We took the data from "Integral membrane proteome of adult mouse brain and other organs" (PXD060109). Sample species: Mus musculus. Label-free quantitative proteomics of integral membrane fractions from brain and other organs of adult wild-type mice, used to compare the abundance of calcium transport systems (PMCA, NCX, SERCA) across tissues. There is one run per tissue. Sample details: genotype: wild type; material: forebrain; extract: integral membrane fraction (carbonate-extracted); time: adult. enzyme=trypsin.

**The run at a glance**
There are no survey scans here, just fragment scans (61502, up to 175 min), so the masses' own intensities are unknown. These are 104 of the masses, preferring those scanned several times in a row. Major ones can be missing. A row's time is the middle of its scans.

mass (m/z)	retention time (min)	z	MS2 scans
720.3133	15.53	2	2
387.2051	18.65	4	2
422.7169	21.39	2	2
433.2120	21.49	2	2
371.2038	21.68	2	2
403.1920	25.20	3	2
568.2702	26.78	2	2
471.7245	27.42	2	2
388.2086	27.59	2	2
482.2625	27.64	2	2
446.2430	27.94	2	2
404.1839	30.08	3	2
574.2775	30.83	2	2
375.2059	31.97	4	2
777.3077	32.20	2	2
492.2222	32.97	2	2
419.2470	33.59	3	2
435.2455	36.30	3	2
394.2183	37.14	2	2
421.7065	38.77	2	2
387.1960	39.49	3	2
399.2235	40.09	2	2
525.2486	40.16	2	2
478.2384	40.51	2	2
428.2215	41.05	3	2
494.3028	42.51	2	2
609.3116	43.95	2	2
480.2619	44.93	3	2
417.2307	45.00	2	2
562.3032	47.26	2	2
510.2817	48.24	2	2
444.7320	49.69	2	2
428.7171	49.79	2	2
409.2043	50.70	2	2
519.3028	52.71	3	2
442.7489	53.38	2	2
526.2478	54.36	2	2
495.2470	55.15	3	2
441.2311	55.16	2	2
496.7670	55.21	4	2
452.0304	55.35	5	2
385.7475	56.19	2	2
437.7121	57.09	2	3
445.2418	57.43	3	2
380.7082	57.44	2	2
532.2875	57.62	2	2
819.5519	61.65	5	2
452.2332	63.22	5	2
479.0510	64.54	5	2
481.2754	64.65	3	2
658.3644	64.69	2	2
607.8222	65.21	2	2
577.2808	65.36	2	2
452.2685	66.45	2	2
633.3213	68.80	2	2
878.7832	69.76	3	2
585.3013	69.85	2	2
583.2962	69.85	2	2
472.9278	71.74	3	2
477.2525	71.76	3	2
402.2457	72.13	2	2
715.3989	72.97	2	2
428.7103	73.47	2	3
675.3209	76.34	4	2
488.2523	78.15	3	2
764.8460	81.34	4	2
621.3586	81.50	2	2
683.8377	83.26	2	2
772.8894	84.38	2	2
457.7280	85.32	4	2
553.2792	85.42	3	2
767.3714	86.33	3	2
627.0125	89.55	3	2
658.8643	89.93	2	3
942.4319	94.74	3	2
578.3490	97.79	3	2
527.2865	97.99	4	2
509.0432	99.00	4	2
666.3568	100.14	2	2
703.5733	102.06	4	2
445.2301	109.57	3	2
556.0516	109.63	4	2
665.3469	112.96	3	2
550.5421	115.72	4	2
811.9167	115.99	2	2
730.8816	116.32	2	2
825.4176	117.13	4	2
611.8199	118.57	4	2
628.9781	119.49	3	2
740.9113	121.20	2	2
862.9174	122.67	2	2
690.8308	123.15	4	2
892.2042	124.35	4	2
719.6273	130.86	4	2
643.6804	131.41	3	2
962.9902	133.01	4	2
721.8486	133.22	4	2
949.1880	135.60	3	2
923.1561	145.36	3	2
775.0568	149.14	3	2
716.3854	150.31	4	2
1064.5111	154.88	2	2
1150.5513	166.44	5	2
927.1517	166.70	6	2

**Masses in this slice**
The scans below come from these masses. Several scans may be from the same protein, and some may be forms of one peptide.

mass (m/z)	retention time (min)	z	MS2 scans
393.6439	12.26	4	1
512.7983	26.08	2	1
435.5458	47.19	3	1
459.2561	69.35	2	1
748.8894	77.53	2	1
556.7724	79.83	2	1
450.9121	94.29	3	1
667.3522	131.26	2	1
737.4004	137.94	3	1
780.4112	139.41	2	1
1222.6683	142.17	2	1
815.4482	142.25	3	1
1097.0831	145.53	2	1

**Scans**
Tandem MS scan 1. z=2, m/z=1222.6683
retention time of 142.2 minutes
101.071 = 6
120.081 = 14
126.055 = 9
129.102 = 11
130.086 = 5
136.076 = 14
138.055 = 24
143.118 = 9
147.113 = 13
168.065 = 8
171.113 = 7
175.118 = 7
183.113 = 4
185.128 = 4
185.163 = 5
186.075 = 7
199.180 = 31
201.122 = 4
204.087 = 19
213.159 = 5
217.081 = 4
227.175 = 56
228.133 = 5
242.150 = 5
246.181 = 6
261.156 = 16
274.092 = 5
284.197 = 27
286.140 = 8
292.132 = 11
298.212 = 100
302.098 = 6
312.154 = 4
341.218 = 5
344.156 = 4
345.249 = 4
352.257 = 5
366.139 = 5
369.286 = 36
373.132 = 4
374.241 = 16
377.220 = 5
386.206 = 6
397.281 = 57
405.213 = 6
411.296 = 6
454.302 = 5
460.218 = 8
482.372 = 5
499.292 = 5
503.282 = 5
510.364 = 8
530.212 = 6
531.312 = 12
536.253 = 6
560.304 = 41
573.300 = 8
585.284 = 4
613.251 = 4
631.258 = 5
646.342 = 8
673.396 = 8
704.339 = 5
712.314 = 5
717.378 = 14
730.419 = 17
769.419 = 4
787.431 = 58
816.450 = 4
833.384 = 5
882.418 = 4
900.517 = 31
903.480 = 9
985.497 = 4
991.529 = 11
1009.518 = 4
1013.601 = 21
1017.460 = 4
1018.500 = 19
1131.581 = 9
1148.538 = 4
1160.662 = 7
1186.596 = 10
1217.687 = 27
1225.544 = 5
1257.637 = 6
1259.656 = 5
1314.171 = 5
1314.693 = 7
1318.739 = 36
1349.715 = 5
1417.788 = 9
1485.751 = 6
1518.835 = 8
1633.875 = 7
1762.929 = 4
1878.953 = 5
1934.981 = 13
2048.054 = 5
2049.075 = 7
Suggested sequence: LIAVIGDEDTVTGFLLGGIGELNK (secure, 99%)
Source protein: V-type proton ATPase subunit F (Atp6v1f, Q9D1K2)
Annotation: 298.21 -> b3; 787.43 -> y8; 397.28 -> b4; 227.18 -> b2; 560.30 -> y5; 1318.74 -> y13; 369.29 -> a4; 199.18 -> a2; 900.52 -> y9; 1217.69 -> y12; 284.20 -> internal IAV; 1013.60 -> y10; 374.24 -> y3; 261.16 -> y2; 120.08 -> imm. F; 1934.98 -> y19; 147.11 -> y1; 129.10 -> y1-H2O; 1417.79 -> y14; 143.12 -> internal AV-CO; 1518.84 -> y15; 286.14 -> internal IGD; 673.40 -> y6; 510.36 -> b5; 171.11 -> internal AV; 1160.66 -> y11; 1633.88 -> y16; 405.21 -> internal VTGF; 302.10 -> internal GDE; 213.16 -> internal VI; 482.37 -> a5; 228.13 -> internal LN; 341.22 -> internal AVIG; 503.28 -> y4; 2048.05 -> y20; 130.09 -> y1-NH3; 185.16 -> internal VI-CO; 185.13 -> internal IA; 217.08 -> internal DT; 1762.93 -> y17; 1009.52 -> b10-H2O; 769.42 -> y8-H2O; 183.11 -> internal TV-H2O; 201.12 -> internal TV

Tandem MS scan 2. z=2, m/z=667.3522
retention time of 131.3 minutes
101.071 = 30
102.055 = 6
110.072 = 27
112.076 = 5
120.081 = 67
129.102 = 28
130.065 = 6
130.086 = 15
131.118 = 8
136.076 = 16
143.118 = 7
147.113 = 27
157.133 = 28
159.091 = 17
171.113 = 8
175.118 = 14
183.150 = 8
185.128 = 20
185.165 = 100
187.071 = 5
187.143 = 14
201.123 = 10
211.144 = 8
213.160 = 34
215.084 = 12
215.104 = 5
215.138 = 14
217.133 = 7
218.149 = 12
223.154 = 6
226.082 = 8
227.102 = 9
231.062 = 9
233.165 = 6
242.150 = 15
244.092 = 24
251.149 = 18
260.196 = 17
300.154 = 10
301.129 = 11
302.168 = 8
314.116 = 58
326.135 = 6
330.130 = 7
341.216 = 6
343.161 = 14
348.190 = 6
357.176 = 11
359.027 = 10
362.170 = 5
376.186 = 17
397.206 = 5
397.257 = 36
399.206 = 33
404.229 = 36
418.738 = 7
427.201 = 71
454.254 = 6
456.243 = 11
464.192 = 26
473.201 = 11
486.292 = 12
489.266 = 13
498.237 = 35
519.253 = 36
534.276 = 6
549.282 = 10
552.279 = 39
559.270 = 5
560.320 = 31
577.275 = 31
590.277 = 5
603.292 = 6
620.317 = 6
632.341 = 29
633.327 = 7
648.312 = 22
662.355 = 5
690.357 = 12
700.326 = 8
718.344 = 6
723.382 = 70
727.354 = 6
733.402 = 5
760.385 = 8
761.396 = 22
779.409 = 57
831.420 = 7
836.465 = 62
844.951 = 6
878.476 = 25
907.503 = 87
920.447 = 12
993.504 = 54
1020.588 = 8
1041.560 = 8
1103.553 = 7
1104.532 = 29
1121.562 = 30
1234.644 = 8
Suggested sequence: C(pyrocam)VALAIYYHIK (favoured, 70%)
Source protein: Cyclin-Y (Ccny, Q8BGU5), if the peptide is right
Annotation: 907.50 -> y7; 427.20 -> b4; 723.38 -> y5; 836.47 -> y6; 314.12 -> b3; 397.26 -> y3; 498.24 -> b5; 399.21 -> a4; 560.32 -> y4; 577.28 -> internal IYYH; 129.10 -> y1-H2O; 110.07 -> imm. H; 147.11 -> y1; 464.19 -> internal YYH; 260.20 -> y2; 136.08 -> imm. Y; 130.09 -> y1-NH3; 215.08 -> a2; 1020.59 -> y8; 418.74 -> y6++; 454.25 -> y7++; 348.19 -> internal AIY

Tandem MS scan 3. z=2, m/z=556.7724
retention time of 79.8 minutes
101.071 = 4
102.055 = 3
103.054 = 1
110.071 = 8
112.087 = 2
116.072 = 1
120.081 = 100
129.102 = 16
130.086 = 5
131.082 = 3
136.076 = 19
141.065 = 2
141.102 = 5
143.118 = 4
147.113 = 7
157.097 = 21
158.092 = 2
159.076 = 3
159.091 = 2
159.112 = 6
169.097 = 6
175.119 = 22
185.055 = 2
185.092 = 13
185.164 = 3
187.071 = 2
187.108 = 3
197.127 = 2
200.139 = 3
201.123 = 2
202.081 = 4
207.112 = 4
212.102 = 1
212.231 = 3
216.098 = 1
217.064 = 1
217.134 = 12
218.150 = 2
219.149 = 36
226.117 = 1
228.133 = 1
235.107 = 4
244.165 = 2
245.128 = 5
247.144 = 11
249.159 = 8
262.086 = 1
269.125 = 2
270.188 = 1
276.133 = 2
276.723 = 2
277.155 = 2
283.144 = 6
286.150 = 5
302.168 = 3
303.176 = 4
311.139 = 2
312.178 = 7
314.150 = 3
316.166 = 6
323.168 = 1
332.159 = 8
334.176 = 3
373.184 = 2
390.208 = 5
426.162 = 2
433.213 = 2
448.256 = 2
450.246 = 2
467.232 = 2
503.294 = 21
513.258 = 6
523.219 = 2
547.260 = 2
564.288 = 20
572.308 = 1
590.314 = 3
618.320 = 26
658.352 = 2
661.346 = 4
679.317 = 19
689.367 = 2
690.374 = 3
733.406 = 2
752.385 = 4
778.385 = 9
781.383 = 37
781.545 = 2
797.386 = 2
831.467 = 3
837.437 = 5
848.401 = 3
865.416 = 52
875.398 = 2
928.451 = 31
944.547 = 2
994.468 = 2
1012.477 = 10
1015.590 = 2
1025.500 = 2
Suggested sequence: SPFYDLSQR (secure, 99%)
Source protein: G protein-activated inward rectifier potassium channel 1 (Kcnj3, P63250)
Annotation: 120.08 -> imm. F; 781.38 -> y6; 928.45 -> y7; 618.32 -> y5; 175.12 -> y1; 503.29 -> y4; 157.10 -> a2; 136.08 -> imm. Y; 185.09 -> b2; 217.13 -> internal PF-CO; 332.16 -> b3; 513.26 -> y8++; 283.14 -> internal FY-CO; 245.13 -> internal PF; 390.21 -> y3; 286.15 -> y2-NH3; 101.07 -> imm. Q; 303.18 -> y2; 314.15 -> b3-H2O; 201.12 -> internal LS; 112.09 -> imm. R-NH3; 158.09 -> y1-NH3; 523.22 -> internal PFYD; 311.14 -> internal FY; 1025.50 -> y8; 373.18 -> y3-NH3; 216.10 -> internal SQ

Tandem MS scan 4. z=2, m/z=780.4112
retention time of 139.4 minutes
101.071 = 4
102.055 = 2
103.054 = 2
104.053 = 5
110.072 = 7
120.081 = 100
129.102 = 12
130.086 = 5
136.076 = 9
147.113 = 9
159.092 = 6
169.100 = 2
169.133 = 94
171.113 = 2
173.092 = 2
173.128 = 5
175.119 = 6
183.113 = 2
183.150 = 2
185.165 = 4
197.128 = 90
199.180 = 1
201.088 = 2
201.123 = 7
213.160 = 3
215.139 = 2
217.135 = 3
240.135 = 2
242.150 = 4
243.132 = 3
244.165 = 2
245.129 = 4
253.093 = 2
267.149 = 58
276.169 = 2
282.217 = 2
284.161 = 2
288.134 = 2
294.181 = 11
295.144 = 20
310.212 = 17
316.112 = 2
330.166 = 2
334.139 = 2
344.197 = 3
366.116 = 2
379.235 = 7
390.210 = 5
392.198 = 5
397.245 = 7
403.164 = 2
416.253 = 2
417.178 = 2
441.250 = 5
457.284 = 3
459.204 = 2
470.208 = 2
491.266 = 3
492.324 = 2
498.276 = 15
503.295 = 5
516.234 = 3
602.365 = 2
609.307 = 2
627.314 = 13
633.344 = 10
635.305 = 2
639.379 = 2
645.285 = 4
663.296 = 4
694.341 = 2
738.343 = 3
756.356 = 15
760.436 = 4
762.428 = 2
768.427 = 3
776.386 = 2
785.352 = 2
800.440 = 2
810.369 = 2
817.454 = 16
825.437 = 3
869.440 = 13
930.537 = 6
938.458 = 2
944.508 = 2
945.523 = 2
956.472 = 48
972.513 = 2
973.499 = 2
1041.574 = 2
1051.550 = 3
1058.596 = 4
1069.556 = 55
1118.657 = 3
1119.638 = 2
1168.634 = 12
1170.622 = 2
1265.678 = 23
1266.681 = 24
Suggested sequence: FFPVISLEEGFFK (secure, 99%)
Source protein: G protein-activated inward rectifier potassium channel 1 (Kcnj3, P63250)
Annotation: 120.08 -> imm. F; 169.13 -> internal PV-CO; 197.13 -> internal PV; 267.15 -> a2; 1069.56 -> y9; 956.47 -> y8; 1266.68 -> y11 13C; 1265.68 -> y11; 295.14 -> b2; 310.21 -> internal PVI; 498.28 -> y4; 756.36 -> y6; 627.31 -> y5; 869.44 -> y7; 129.10 -> y1-H2O; 1168.63 -> y10; 294.18 -> y2; 633.34 -> y11++; 147.11 -> y1; 397.25 -> internal PVIS; 201.12 -> internal IS; 392.20 -> b3; 130.09 -> y1-NH3; 441.25 -> y3; 173.13 -> internal IS-CO; 185.17 -> internal VI-CO; 245.13 -> internal FP; 344.20 -> internal FPV; 213.16 -> internal VI; 217.14 -> internal FP-CO; 457.28 -> internal FPVI; 491.27 -> b4; 738.34 -> y6-H2O; 1051.55 -> y9-H2O; 334.14 -> internal EGF; 102.06 -> imm. E; 609.31 -> y5-H2O; 316.11 -> internal EEG; 276.17 -> y2-H2O; 330.17 -> internal SLE; 938.46 -> y8-H2O; 183.11 -> internal IS-H2O

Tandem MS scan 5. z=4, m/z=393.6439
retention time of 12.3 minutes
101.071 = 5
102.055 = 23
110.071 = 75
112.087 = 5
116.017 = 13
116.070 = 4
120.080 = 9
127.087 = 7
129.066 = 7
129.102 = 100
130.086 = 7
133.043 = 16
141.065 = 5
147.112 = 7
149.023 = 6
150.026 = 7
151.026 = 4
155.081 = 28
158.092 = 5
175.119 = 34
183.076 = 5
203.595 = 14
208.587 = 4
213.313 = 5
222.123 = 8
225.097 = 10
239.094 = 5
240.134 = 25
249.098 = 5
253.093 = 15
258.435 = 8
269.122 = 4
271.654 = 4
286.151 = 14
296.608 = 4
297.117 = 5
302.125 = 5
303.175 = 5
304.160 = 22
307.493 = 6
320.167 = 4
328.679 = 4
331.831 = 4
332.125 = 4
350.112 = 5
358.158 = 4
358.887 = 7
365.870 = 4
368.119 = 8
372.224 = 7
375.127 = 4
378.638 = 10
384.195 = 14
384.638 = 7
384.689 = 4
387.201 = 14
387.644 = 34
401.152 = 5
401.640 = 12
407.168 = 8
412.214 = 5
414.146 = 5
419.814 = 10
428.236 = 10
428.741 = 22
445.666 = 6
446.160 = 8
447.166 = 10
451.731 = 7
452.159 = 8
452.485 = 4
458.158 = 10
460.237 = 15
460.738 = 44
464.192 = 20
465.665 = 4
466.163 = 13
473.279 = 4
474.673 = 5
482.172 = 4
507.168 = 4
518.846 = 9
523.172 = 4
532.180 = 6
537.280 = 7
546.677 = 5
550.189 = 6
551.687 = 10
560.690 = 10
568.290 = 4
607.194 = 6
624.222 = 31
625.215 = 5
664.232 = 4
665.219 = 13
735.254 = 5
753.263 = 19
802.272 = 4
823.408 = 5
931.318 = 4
Suggested sequence: QADHDDHEC(cam)C(cam)ER (secure, 99%)
Source protein: Potassium voltage-gated channel subfamily A member 1 (Kcna1, P16388)
Annotation: 110.07 -> imm. H; 175.12 -> y1; 624.22 -> y4; 102.06 -> imm. E; 304.16 -> y2; 464.19 -> y3; 753.26 -> y5; 133.04 -> imm. C(cam); 286.15 -> y2-H2O; 665.22 -> b6-NH3; 466.16 -> b8-NH3++; 401.64 -> b7-NH3++; 419.81 -> y9+++; 458.16 -> y10+++; 447.17 -> y3-NH3; 551.69 -> y8-H2O++; 560.69 -> y8++; 368.12 -> internal DHD; 445.67 -> y6++; 550.19 -> b5-NH3; 607.19 -> y4-NH3; 101.07 -> a1; 735.25 -> y5-H2O; 297.12 -> b3-H2O; 401.15 -> b7-H2O++; 112.09 -> imm. R-NH3; 183.08 -> b2-NH3; 158.09 -> y1-NH3; 474.67 -> b8++; 664.23 -> b6-H2O; 465.67 -> b8-H2O++; 802.27 -> b7-NH3; 931.32 -> b8-NH3

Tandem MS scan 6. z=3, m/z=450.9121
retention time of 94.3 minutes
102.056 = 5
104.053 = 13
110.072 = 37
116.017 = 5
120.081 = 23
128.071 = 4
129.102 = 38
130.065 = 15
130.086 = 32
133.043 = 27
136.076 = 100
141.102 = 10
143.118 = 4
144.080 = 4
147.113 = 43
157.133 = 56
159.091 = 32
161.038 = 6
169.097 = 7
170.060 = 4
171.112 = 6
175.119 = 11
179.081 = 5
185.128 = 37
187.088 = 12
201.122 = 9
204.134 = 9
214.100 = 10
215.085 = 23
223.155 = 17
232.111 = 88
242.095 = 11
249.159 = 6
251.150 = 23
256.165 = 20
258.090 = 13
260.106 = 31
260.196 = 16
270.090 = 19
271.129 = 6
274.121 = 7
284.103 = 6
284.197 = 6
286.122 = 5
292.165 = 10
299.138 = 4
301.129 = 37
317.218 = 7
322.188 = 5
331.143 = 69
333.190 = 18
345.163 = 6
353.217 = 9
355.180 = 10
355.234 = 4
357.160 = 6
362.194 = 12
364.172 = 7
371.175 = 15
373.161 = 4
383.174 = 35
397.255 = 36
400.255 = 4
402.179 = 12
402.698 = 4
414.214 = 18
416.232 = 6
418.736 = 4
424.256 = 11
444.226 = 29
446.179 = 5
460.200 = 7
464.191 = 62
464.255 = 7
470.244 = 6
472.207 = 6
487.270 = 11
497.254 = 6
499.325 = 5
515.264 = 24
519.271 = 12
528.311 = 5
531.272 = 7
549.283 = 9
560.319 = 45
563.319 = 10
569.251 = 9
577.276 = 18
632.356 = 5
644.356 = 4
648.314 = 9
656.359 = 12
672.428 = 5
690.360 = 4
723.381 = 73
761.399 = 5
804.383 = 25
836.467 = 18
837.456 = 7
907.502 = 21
Suggested sequence: C(cam)VALAIYYHIK (secure, 99%)
Source protein: Cyclin-Y (Ccny, Q8BGU5)
Annotation: 136.08 -> imm. Y; 232.11 -> a2; 723.38 -> y5; 331.14 -> b3; 464.19 -> internal YYH; 157.13 -> internal AL-CO; 560.32 -> y4; 147.11 -> y1; 129.10 -> y1-H2O; 110.07 -> imm. H; 185.13 -> internal AL; 301.13 -> internal YH; 397.26 -> y3; 130.09 -> y1-NH3; 260.11 -> b2; 444.23 -> b4; 133.04 -> a1; 515.26 -> b5; 251.15 -> internal HI; 907.50 -> y7; 256.17 -> internal ALA; 577.28 -> internal IYYH; 836.47 -> y6; 414.21 -> internal YHI; 223.16 -> internal HI-CO; 260.20 -> y2; 362.19 -> y5++; 242.10 -> b2-H2O; 487.27 -> a5; 284.20 -> internal VAL; 497.25 -> b5-H2O; 171.11 -> internal VA; 416.23 -> a4; 355.23 -> internal VALA; 143.12 -> internal VA-CO; 418.74 -> y6++

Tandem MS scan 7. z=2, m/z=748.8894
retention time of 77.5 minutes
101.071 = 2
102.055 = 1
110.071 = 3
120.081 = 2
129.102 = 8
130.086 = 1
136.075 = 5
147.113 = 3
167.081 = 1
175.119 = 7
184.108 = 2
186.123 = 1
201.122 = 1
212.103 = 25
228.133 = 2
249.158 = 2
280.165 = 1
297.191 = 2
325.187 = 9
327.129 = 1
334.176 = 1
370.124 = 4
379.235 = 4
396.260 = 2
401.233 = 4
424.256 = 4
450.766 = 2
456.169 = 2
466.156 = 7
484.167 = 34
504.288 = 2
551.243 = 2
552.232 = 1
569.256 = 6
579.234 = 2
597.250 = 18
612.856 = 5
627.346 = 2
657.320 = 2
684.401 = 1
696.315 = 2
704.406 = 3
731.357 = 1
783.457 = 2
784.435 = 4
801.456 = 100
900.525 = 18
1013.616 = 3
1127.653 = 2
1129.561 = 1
Suggested sequence: (fo)-EDPNLVPSISNKR (probable, 90%)
Source protein: Cytochrome c oxidase subunit 5B, mitochondrial (Cox5b, P19536)
Annotation: 801.46 -> y7; 484.17 -> b4; 212.10 -> internal PN; 597.25 -> b5; 900.53 -> y8; 325.19 -> internal PNL; 466.16 -> b4-H2O; 175.12 -> y1; 569.26 -> a5; 612.86 -> y11++; 370.12 -> b3; 784.44 -> y7-NH3; 424.26 -> internal PNLV; 401.23 -> y7++; 1013.62 -> y9; 704.41 -> y6; 504.29 -> y4; 1127.65 -> y10; 184.11 -> internal PN-CO; 456.17 -> a4; 696.32 -> b6; 228.13 -> internal NL; 450.77 -> y8++; 627.35 -> internal PSISNK; 327.13 -> internal DPN; 102.06 -> imm. E; 201.12 -> internal SI

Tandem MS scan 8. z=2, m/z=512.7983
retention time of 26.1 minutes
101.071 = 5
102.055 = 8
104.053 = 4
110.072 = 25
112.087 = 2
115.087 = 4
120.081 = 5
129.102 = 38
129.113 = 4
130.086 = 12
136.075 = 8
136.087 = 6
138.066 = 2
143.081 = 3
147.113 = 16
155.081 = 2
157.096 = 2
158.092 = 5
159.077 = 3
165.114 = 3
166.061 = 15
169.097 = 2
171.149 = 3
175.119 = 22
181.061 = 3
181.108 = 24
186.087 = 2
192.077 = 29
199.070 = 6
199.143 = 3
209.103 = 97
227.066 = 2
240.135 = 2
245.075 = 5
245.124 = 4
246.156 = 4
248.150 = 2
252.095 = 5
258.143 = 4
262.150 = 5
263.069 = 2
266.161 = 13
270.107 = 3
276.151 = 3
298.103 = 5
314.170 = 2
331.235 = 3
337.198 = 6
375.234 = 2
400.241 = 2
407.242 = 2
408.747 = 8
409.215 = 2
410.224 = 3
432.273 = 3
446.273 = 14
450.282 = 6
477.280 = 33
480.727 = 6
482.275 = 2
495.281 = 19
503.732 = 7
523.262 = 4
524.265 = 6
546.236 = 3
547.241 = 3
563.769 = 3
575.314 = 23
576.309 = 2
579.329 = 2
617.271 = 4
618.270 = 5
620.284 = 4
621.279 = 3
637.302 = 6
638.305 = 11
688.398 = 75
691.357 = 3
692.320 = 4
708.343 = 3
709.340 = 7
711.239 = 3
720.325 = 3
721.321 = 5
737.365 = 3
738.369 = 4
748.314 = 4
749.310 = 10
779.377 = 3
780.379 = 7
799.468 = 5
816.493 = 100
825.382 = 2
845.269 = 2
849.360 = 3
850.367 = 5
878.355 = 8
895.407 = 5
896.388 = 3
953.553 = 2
Suggested sequence: AHKLEAISR (secure, 99%)
Source protein: Cyclin-Y (Ccny, Q8BGU5)
Annotation: 816.49 -> y7; 209.10 -> b2; 688.40 -> y6; 477.28 -> y8++; 110.07 -> imm. H; 181.11 -> a2; 575.31 -> y5; 175.12 -> y1; 446.27 -> y4; 266.16 -> internal HK; 408.75 -> y7++; 102.06 -> imm. E; 337.20 -> b3; 450.28 -> b4; 158.09 -> y1-NH3; 799.47 -> y7-NH3; 262.15 -> y2; 245.12 -> y2-NH3; 129.11 -> imm. R; 432.27 -> b4-H2O; 314.17 -> internal LEA; 953.55 -> y8; 400.24 -> y7-NH3++; 375.23 -> y3; 112.09 -> imm. R-NH3; 579.33 -> b5

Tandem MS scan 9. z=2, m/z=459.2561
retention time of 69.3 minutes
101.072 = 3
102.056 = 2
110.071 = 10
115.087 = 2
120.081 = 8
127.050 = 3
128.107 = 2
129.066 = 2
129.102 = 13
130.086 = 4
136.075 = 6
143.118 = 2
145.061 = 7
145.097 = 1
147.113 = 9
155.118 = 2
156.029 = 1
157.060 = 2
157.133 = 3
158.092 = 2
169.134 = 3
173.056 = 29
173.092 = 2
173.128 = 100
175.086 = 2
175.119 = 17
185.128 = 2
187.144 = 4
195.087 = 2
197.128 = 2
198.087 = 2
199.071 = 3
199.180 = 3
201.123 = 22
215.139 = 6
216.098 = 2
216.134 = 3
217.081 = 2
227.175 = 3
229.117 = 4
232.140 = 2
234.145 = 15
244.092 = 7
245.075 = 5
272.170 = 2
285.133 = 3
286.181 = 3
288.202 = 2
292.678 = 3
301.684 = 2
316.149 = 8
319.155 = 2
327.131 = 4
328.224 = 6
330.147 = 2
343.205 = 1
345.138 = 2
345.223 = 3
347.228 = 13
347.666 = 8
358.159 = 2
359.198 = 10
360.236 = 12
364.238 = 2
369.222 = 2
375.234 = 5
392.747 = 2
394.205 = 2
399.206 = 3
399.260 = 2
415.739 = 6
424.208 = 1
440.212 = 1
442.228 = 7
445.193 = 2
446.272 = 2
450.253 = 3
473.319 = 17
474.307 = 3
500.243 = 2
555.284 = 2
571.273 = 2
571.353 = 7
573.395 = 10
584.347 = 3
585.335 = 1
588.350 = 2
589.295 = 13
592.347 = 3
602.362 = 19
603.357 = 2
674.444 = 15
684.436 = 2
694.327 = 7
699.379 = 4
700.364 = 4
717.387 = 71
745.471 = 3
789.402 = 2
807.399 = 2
Suggested sequence: TVS(fo)ELRGK (favoured, 70%); alternatively TVDIEGKR (outside chance, 20%)
Another sequence also explains some of the peaks.
Source protein: Otoferlin (Otof, Q9ESF1), if the peptide is right
Annotation for the leading candidate: 173.13 -> a2; 717.39 -> y6; 201.12 -> b2; 602.36 -> y5; 473.32 -> y4; 129.10 -> y1-H2O; 360.24 -> y3; 359.20 -> y6++; 147.11 -> y1; 316.15 -> b3; 245.08 -> internal S(fo)E; 130.09 -> y1-NH3; 699.38 -> y6-H2O; 700.36 -> y6-NH3; 450.25 -> precursor-H2O++; 292.68 -> y5-H2O++; 584.35 -> y5-H2O; 217.08 -> internal S(fo)E-CO; 301.68 -> y5++; 102.06 -> imm. E; 445.19 -> b4; 358.16 -> internal S(fo)EL; 343.21 -> y3-NH3; 585.34 -> y5-NH3

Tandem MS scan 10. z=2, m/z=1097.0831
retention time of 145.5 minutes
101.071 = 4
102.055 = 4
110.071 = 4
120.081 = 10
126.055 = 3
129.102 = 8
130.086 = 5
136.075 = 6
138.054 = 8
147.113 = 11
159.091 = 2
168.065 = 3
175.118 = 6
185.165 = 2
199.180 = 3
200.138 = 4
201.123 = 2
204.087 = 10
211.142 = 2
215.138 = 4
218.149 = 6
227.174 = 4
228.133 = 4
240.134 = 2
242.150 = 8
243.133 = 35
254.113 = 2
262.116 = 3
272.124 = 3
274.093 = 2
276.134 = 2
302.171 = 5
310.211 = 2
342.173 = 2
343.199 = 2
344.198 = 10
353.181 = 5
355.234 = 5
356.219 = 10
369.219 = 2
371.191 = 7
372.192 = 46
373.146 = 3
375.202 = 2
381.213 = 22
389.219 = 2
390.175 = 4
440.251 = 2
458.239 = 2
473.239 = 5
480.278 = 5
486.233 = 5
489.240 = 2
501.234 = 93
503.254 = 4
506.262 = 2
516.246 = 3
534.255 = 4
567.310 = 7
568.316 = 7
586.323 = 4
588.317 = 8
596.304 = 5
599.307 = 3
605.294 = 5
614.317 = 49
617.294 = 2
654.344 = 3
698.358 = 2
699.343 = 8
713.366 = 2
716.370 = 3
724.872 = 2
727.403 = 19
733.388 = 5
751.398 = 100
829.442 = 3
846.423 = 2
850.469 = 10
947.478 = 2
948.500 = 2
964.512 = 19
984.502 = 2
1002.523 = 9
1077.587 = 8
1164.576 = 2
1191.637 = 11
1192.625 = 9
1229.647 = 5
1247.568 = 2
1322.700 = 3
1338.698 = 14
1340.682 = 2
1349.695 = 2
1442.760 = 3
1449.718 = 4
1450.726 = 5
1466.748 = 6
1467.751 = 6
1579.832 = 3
Suggested sequence: (pyro)-QFLELLQFNINVPSSVYAK (secure, 99%)
Source protein: Cyclin-Y (Ccny, Q8BGU5)
Annotation: 751.40 -> y7; 501.23 -> b4; 614.32 -> b5; 372.19 -> b3; 243.13 -> internal LE; 381.21 -> y3; 964.51 -> y9; 727.40 -> b6; 1338.70 -> y12; 1191.64 -> y11; 147.11 -> y1; 356.22 -> internal LEL; 120.08 -> imm. F; 850.47 -> y8; 344.20 -> a3; 1002.52 -> b8; 242.15 -> internal LQ; 129.10 -> y1-H2O; 1077.59 -> y10; 371.19 -> internal VPSS; 567.31 -> y5; 1467.75 -> y13 13C; 1466.75 -> y13; 218.15 -> y2; 136.08 -> imm. Y; 130.09 -> y1-NH3; 1450.73 -> y13-NH3 13C; 605.29 -> internal PSSVYA; 596.30 -> b5-H2O; 733.39 -> y7-H2O; 1229.65 -> b10; 473.24 -> a4; 480.28 -> y4; 355.23 -> internal LLQ; 227.17 -> internal LL; 200.14 -> y2-H2O; 101.07 -> imm. Q; 228.13 -> internal NI; 1449.72 -> y13-NH3; 534.26 -> internal PSSVY; 586.32 -> a5; 215.14 -> internal LE-CO; 390.18 -> internal QFN; 102.06 -> imm. E; 654.34 -> y6; 272.12 -> internal PSS; 262.12 -> internal FN; 1579.83 -> y14; 1442.76 -> b12; 199.18 -> internal LL-CO; 254.11 -> internal PSS-H2O; 984.50 -> b8-H2O; 276.13 -> internal QF; 389.22 -> internal LQF; 947.48 -> y9-NH3; 201.12 -> y2-NH3; 375.20 -> internal FNI; 724.87 -> y13-H2O++

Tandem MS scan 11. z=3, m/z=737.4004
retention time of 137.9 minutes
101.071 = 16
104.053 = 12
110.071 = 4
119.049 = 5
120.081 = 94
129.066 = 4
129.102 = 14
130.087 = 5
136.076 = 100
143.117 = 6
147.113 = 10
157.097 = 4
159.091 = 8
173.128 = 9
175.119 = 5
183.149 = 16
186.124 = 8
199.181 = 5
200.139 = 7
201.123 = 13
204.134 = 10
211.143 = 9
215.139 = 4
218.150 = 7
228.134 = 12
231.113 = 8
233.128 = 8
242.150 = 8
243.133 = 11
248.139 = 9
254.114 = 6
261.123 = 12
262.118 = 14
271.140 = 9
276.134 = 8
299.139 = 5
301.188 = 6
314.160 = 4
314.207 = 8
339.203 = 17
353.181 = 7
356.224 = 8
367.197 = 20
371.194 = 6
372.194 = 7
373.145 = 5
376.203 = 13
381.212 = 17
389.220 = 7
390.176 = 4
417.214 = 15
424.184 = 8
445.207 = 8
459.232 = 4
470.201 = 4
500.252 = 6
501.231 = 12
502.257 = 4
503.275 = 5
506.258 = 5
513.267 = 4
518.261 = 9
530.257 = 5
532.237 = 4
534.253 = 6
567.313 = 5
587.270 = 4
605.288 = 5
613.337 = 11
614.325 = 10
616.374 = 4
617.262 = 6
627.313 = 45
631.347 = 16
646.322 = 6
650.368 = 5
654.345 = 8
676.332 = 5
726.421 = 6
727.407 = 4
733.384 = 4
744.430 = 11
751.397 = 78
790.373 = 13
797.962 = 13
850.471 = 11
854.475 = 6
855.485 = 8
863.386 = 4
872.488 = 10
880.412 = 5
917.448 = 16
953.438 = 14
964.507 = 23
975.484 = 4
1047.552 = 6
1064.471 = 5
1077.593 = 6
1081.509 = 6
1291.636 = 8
Relative to scan 10, this peptide measures about 17.03 Da heavier. Recurring here: scan 10's y2, y3, y5, y6, y7, y8, y9 and y10. Shifted by that mass: scan 10's b3 to 389.22, b4 to 518.26, b5 to 631.35, b6 to 744.43.
Suggested sequence: QFLELLQFNINVPSSVYAK (secure, 99%)
Source protein: Cyclin-Y (Ccny, Q8BGU5)
Annotation: 136.08 -> imm. Y; 120.08 -> imm. F; 751.40 -> y7; 964.51 -> y9; 367.20 -> y7-H2O++; 381.21 -> y3; 101.07 -> a1; 631.35 -> b5; 262.12 -> internal FN; 129.10 -> y1-H2O; 201.12 -> y2-NH3; 376.20 -> y7++; 501.23 -> b4-NH3; 228.13 -> internal NI; 850.47 -> y8; 744.43 -> b6; 243.13 -> internal LE; 613.34 -> b5-H2O; 147.11 -> y1; 872.49 -> b7; 518.26 -> b4; 248.14 -> a2; 276.13 -> b2; 654.35 -> y6; 242.15 -> internal LQ; 372.19 -> b3-NH3; 389.22 -> b3; 200.14 -> y2-H2O; 218.15 -> y2; 500.25 -> b4-H2O; 726.42 -> b6-H2O; 854.48 -> b7-H2O; 371.19 -> internal VPSS; 1077.59 -> y10; 534.25 -> internal PSSVY; 567.31 -> y5; 130.09 -> y1-NH3; 727.41 -> b6-NH3; 215.14 -> internal LE-CO; 733.38 -> y7-H2O; 390.18 -> internal QFN
Further peaks fit a co-eluting peptide: VGNIEYFGMGGYYGFPLQYYPYYGK (4+, m/z 737.34): 157.10 -> b2; 204.13 -> y2; 271.14 -> b3; 513.27 -> b5; 530.26 -> y4; 627.31 -> y5; 676.33 -> b6; 790.37 -> y6; 953.44 -> y7; 1291.64 -> y10

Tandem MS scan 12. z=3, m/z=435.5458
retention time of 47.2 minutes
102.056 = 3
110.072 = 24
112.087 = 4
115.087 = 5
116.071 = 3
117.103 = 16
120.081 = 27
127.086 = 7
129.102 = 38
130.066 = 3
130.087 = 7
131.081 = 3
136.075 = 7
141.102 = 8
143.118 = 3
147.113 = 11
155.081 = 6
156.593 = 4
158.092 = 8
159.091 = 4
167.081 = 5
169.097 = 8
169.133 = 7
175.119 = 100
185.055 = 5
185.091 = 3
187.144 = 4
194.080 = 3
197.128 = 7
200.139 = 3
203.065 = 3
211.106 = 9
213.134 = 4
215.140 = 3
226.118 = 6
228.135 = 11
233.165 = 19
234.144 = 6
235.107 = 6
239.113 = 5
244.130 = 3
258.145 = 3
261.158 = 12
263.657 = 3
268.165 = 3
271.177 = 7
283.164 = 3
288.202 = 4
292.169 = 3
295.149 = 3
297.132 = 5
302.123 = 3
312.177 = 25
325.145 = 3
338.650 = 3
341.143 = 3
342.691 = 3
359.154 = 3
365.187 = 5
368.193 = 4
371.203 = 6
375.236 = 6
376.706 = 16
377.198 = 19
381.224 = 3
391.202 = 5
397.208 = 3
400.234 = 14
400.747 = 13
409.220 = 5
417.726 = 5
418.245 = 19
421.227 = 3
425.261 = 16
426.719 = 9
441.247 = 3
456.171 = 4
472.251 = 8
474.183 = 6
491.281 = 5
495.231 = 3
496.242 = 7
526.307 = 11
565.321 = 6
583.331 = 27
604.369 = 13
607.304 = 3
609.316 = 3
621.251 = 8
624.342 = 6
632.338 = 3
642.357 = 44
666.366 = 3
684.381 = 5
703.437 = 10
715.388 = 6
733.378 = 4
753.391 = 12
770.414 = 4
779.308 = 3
Suggested sequence: DDKDFTGTIHR (secure, 99%)
Source protein: Potassium voltage-gated channel subfamily A member 1 (Kcna1, P16388)
Annotation: 175.12 -> y1; 120.08 -> imm. F; 583.33 -> y5; 312.18 -> y2; 110.07 -> imm. H; 425.26 -> y3; 526.31 -> y4; 621.25 -> b5; 158.09 -> y1-NH3; 565.32 -> y5-H2O; 474.18 -> b4; 684.38 -> y6; 409.22 -> internal GTIH; 156.59 -> y2++; 456.17 -> b4-H2O; 213.13 -> y3++; 112.09 -> imm. R-NH3; 292.17 -> y5++; 666.37 -> y6-H2O; 203.07 -> a2; 283.16 -> y5-H2O++; 295.15 -> y2-NH3; 263.66 -> y4++; 302.12 -> b5-H2O++; 341.14 -> b3-H2O; 342.69 -> y6++; 359.15 -> b3
Further peaks fit a co-eluting peptide: APVISGVTK (2+, m/z 436.27): 147.11 -> y1; 169.10 -> b2; 268.17 -> b3; 491.28 -> y5; 604.37 -> y6; 703.44 -> y7

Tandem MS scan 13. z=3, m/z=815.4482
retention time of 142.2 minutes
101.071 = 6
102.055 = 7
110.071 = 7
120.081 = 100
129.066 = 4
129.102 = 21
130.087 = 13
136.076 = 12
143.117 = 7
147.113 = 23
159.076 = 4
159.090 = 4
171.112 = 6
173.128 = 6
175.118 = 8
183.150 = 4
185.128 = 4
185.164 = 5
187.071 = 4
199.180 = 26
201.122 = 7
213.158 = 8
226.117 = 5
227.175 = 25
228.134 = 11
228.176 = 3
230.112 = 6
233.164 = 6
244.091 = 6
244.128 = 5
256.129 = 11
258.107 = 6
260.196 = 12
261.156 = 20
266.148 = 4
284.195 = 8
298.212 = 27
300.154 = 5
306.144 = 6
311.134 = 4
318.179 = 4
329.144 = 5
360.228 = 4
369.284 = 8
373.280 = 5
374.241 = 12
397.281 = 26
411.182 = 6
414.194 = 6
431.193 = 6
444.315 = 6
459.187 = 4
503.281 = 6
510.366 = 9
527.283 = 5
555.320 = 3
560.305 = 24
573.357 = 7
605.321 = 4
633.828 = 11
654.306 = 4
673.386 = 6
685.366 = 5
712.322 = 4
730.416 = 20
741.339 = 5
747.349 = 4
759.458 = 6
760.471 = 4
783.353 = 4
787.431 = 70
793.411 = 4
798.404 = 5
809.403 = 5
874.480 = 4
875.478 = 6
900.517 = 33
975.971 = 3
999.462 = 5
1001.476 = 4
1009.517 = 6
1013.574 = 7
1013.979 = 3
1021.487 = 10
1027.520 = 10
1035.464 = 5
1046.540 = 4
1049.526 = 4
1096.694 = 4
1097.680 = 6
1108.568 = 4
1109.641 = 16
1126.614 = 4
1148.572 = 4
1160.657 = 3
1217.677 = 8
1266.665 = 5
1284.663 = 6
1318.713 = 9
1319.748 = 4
Same neutral mass as scan 1, at another charge and at about the same time. The peaks in common include scan 1's y3, y4, y5, y6, y8, y9, y11 and y12.
Suggested sequence: LIAVIGDEDTVTGFLLGGIGELNK (secure, 99%)
Source protein: V-type proton ATPase subunit F (Atp6v1f, Q9D1K2)
Annotation: 120.08 -> imm. F; 787.43 -> y8; 900.52 -> y9; 298.21 -> b3; 199.18 -> a2; 397.28 -> b4; 227.18 -> b2; 560.31 -> y5; 147.11 -> y1; 129.10 -> y1-H2O; 261.16 -> y2; 730.42 -> y7; 130.09 -> y1-NH3; 374.24 -> y3; 228.13 -> internal LN; 1027.52 -> b10; 510.37 -> b5; 213.16 -> internal VI; 369.28 -> a4; 1217.68 -> y12; 284.20 -> internal IAV; 201.12 -> internal TV; 143.12 -> internal AV-CO; 102.06 -> imm. E; 503.28 -> y4; 306.14 -> internal TGF; 1009.52 -> b10-H2O; 1284.66 -> b13; 173.13 -> internal TV-CO; 673.39 -> y6; 171.11 -> internal AV; 300.15 -> internal IGE; 244.13 -> y2-NH3; 1266.67 -> b13-H2O; 185.16 -> internal VI-CO; 159.08 -> internal TG; 318.18 -> internal GFL; 187.07 -> internal GE; 1126.61 -> b11; 185.13 -> internal IA; 1160.66 -> y11

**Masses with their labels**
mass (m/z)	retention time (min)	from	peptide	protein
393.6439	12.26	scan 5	QADHDDHEC(cam)C(cam)ER	Kcna1
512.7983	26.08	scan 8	AHKLEAISR	Ccny
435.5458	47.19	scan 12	DDKDFTGTIHR	Kcna1
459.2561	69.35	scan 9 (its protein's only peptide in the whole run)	TVS(fo)ELRGK (uncertain)	Otof, if the peptide is right (rests on one peptide)
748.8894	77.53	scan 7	(fo)-EDPNLVPSISNKR	Cox5b
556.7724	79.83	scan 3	SPFYDLSQR	Kcnj3
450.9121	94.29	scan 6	C(cam)VALAIYYHIK	Ccny
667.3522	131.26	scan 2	C(pyrocam)VALAIYYHIK (uncertain)	Ccny, if the peptide is right
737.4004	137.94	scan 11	QFLELLQFNINVPSSVYAK	Ccny
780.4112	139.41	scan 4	FFPVISLEEGFFK	Kcnj3
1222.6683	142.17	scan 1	LIAVIGDEDTVTGFLLGGIGELNK	Atp6v1f
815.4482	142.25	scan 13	LIAVIGDEDTVTGFLLGGIGELNK	Atp6v1f
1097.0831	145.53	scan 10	(pyro)-QFLELLQFNINVPSSVYAK	Ccny

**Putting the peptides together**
- Scans 3 and 4: 2 peptides of G protein-activated inward rectifier potassium channel 1 (Kcnj3, P63250). These scans cover residues 278-286 and 327-339 of its 501 residues.
- Scans 5 and 12: 2 peptides of Potassium voltage-gated channel subfamily A member 1 (Kcna1, P16388). These scans cover residues 27-38 and 194-204 of its 495 residues.
- Scans 6, 8, 10 and 11: 3 peptides of Cyclin-Y (Ccny, Q8BGU5). These scans cover residues 122-132, 255-273 and 299-307 of its 341 residues. Scan 2 may belong here too.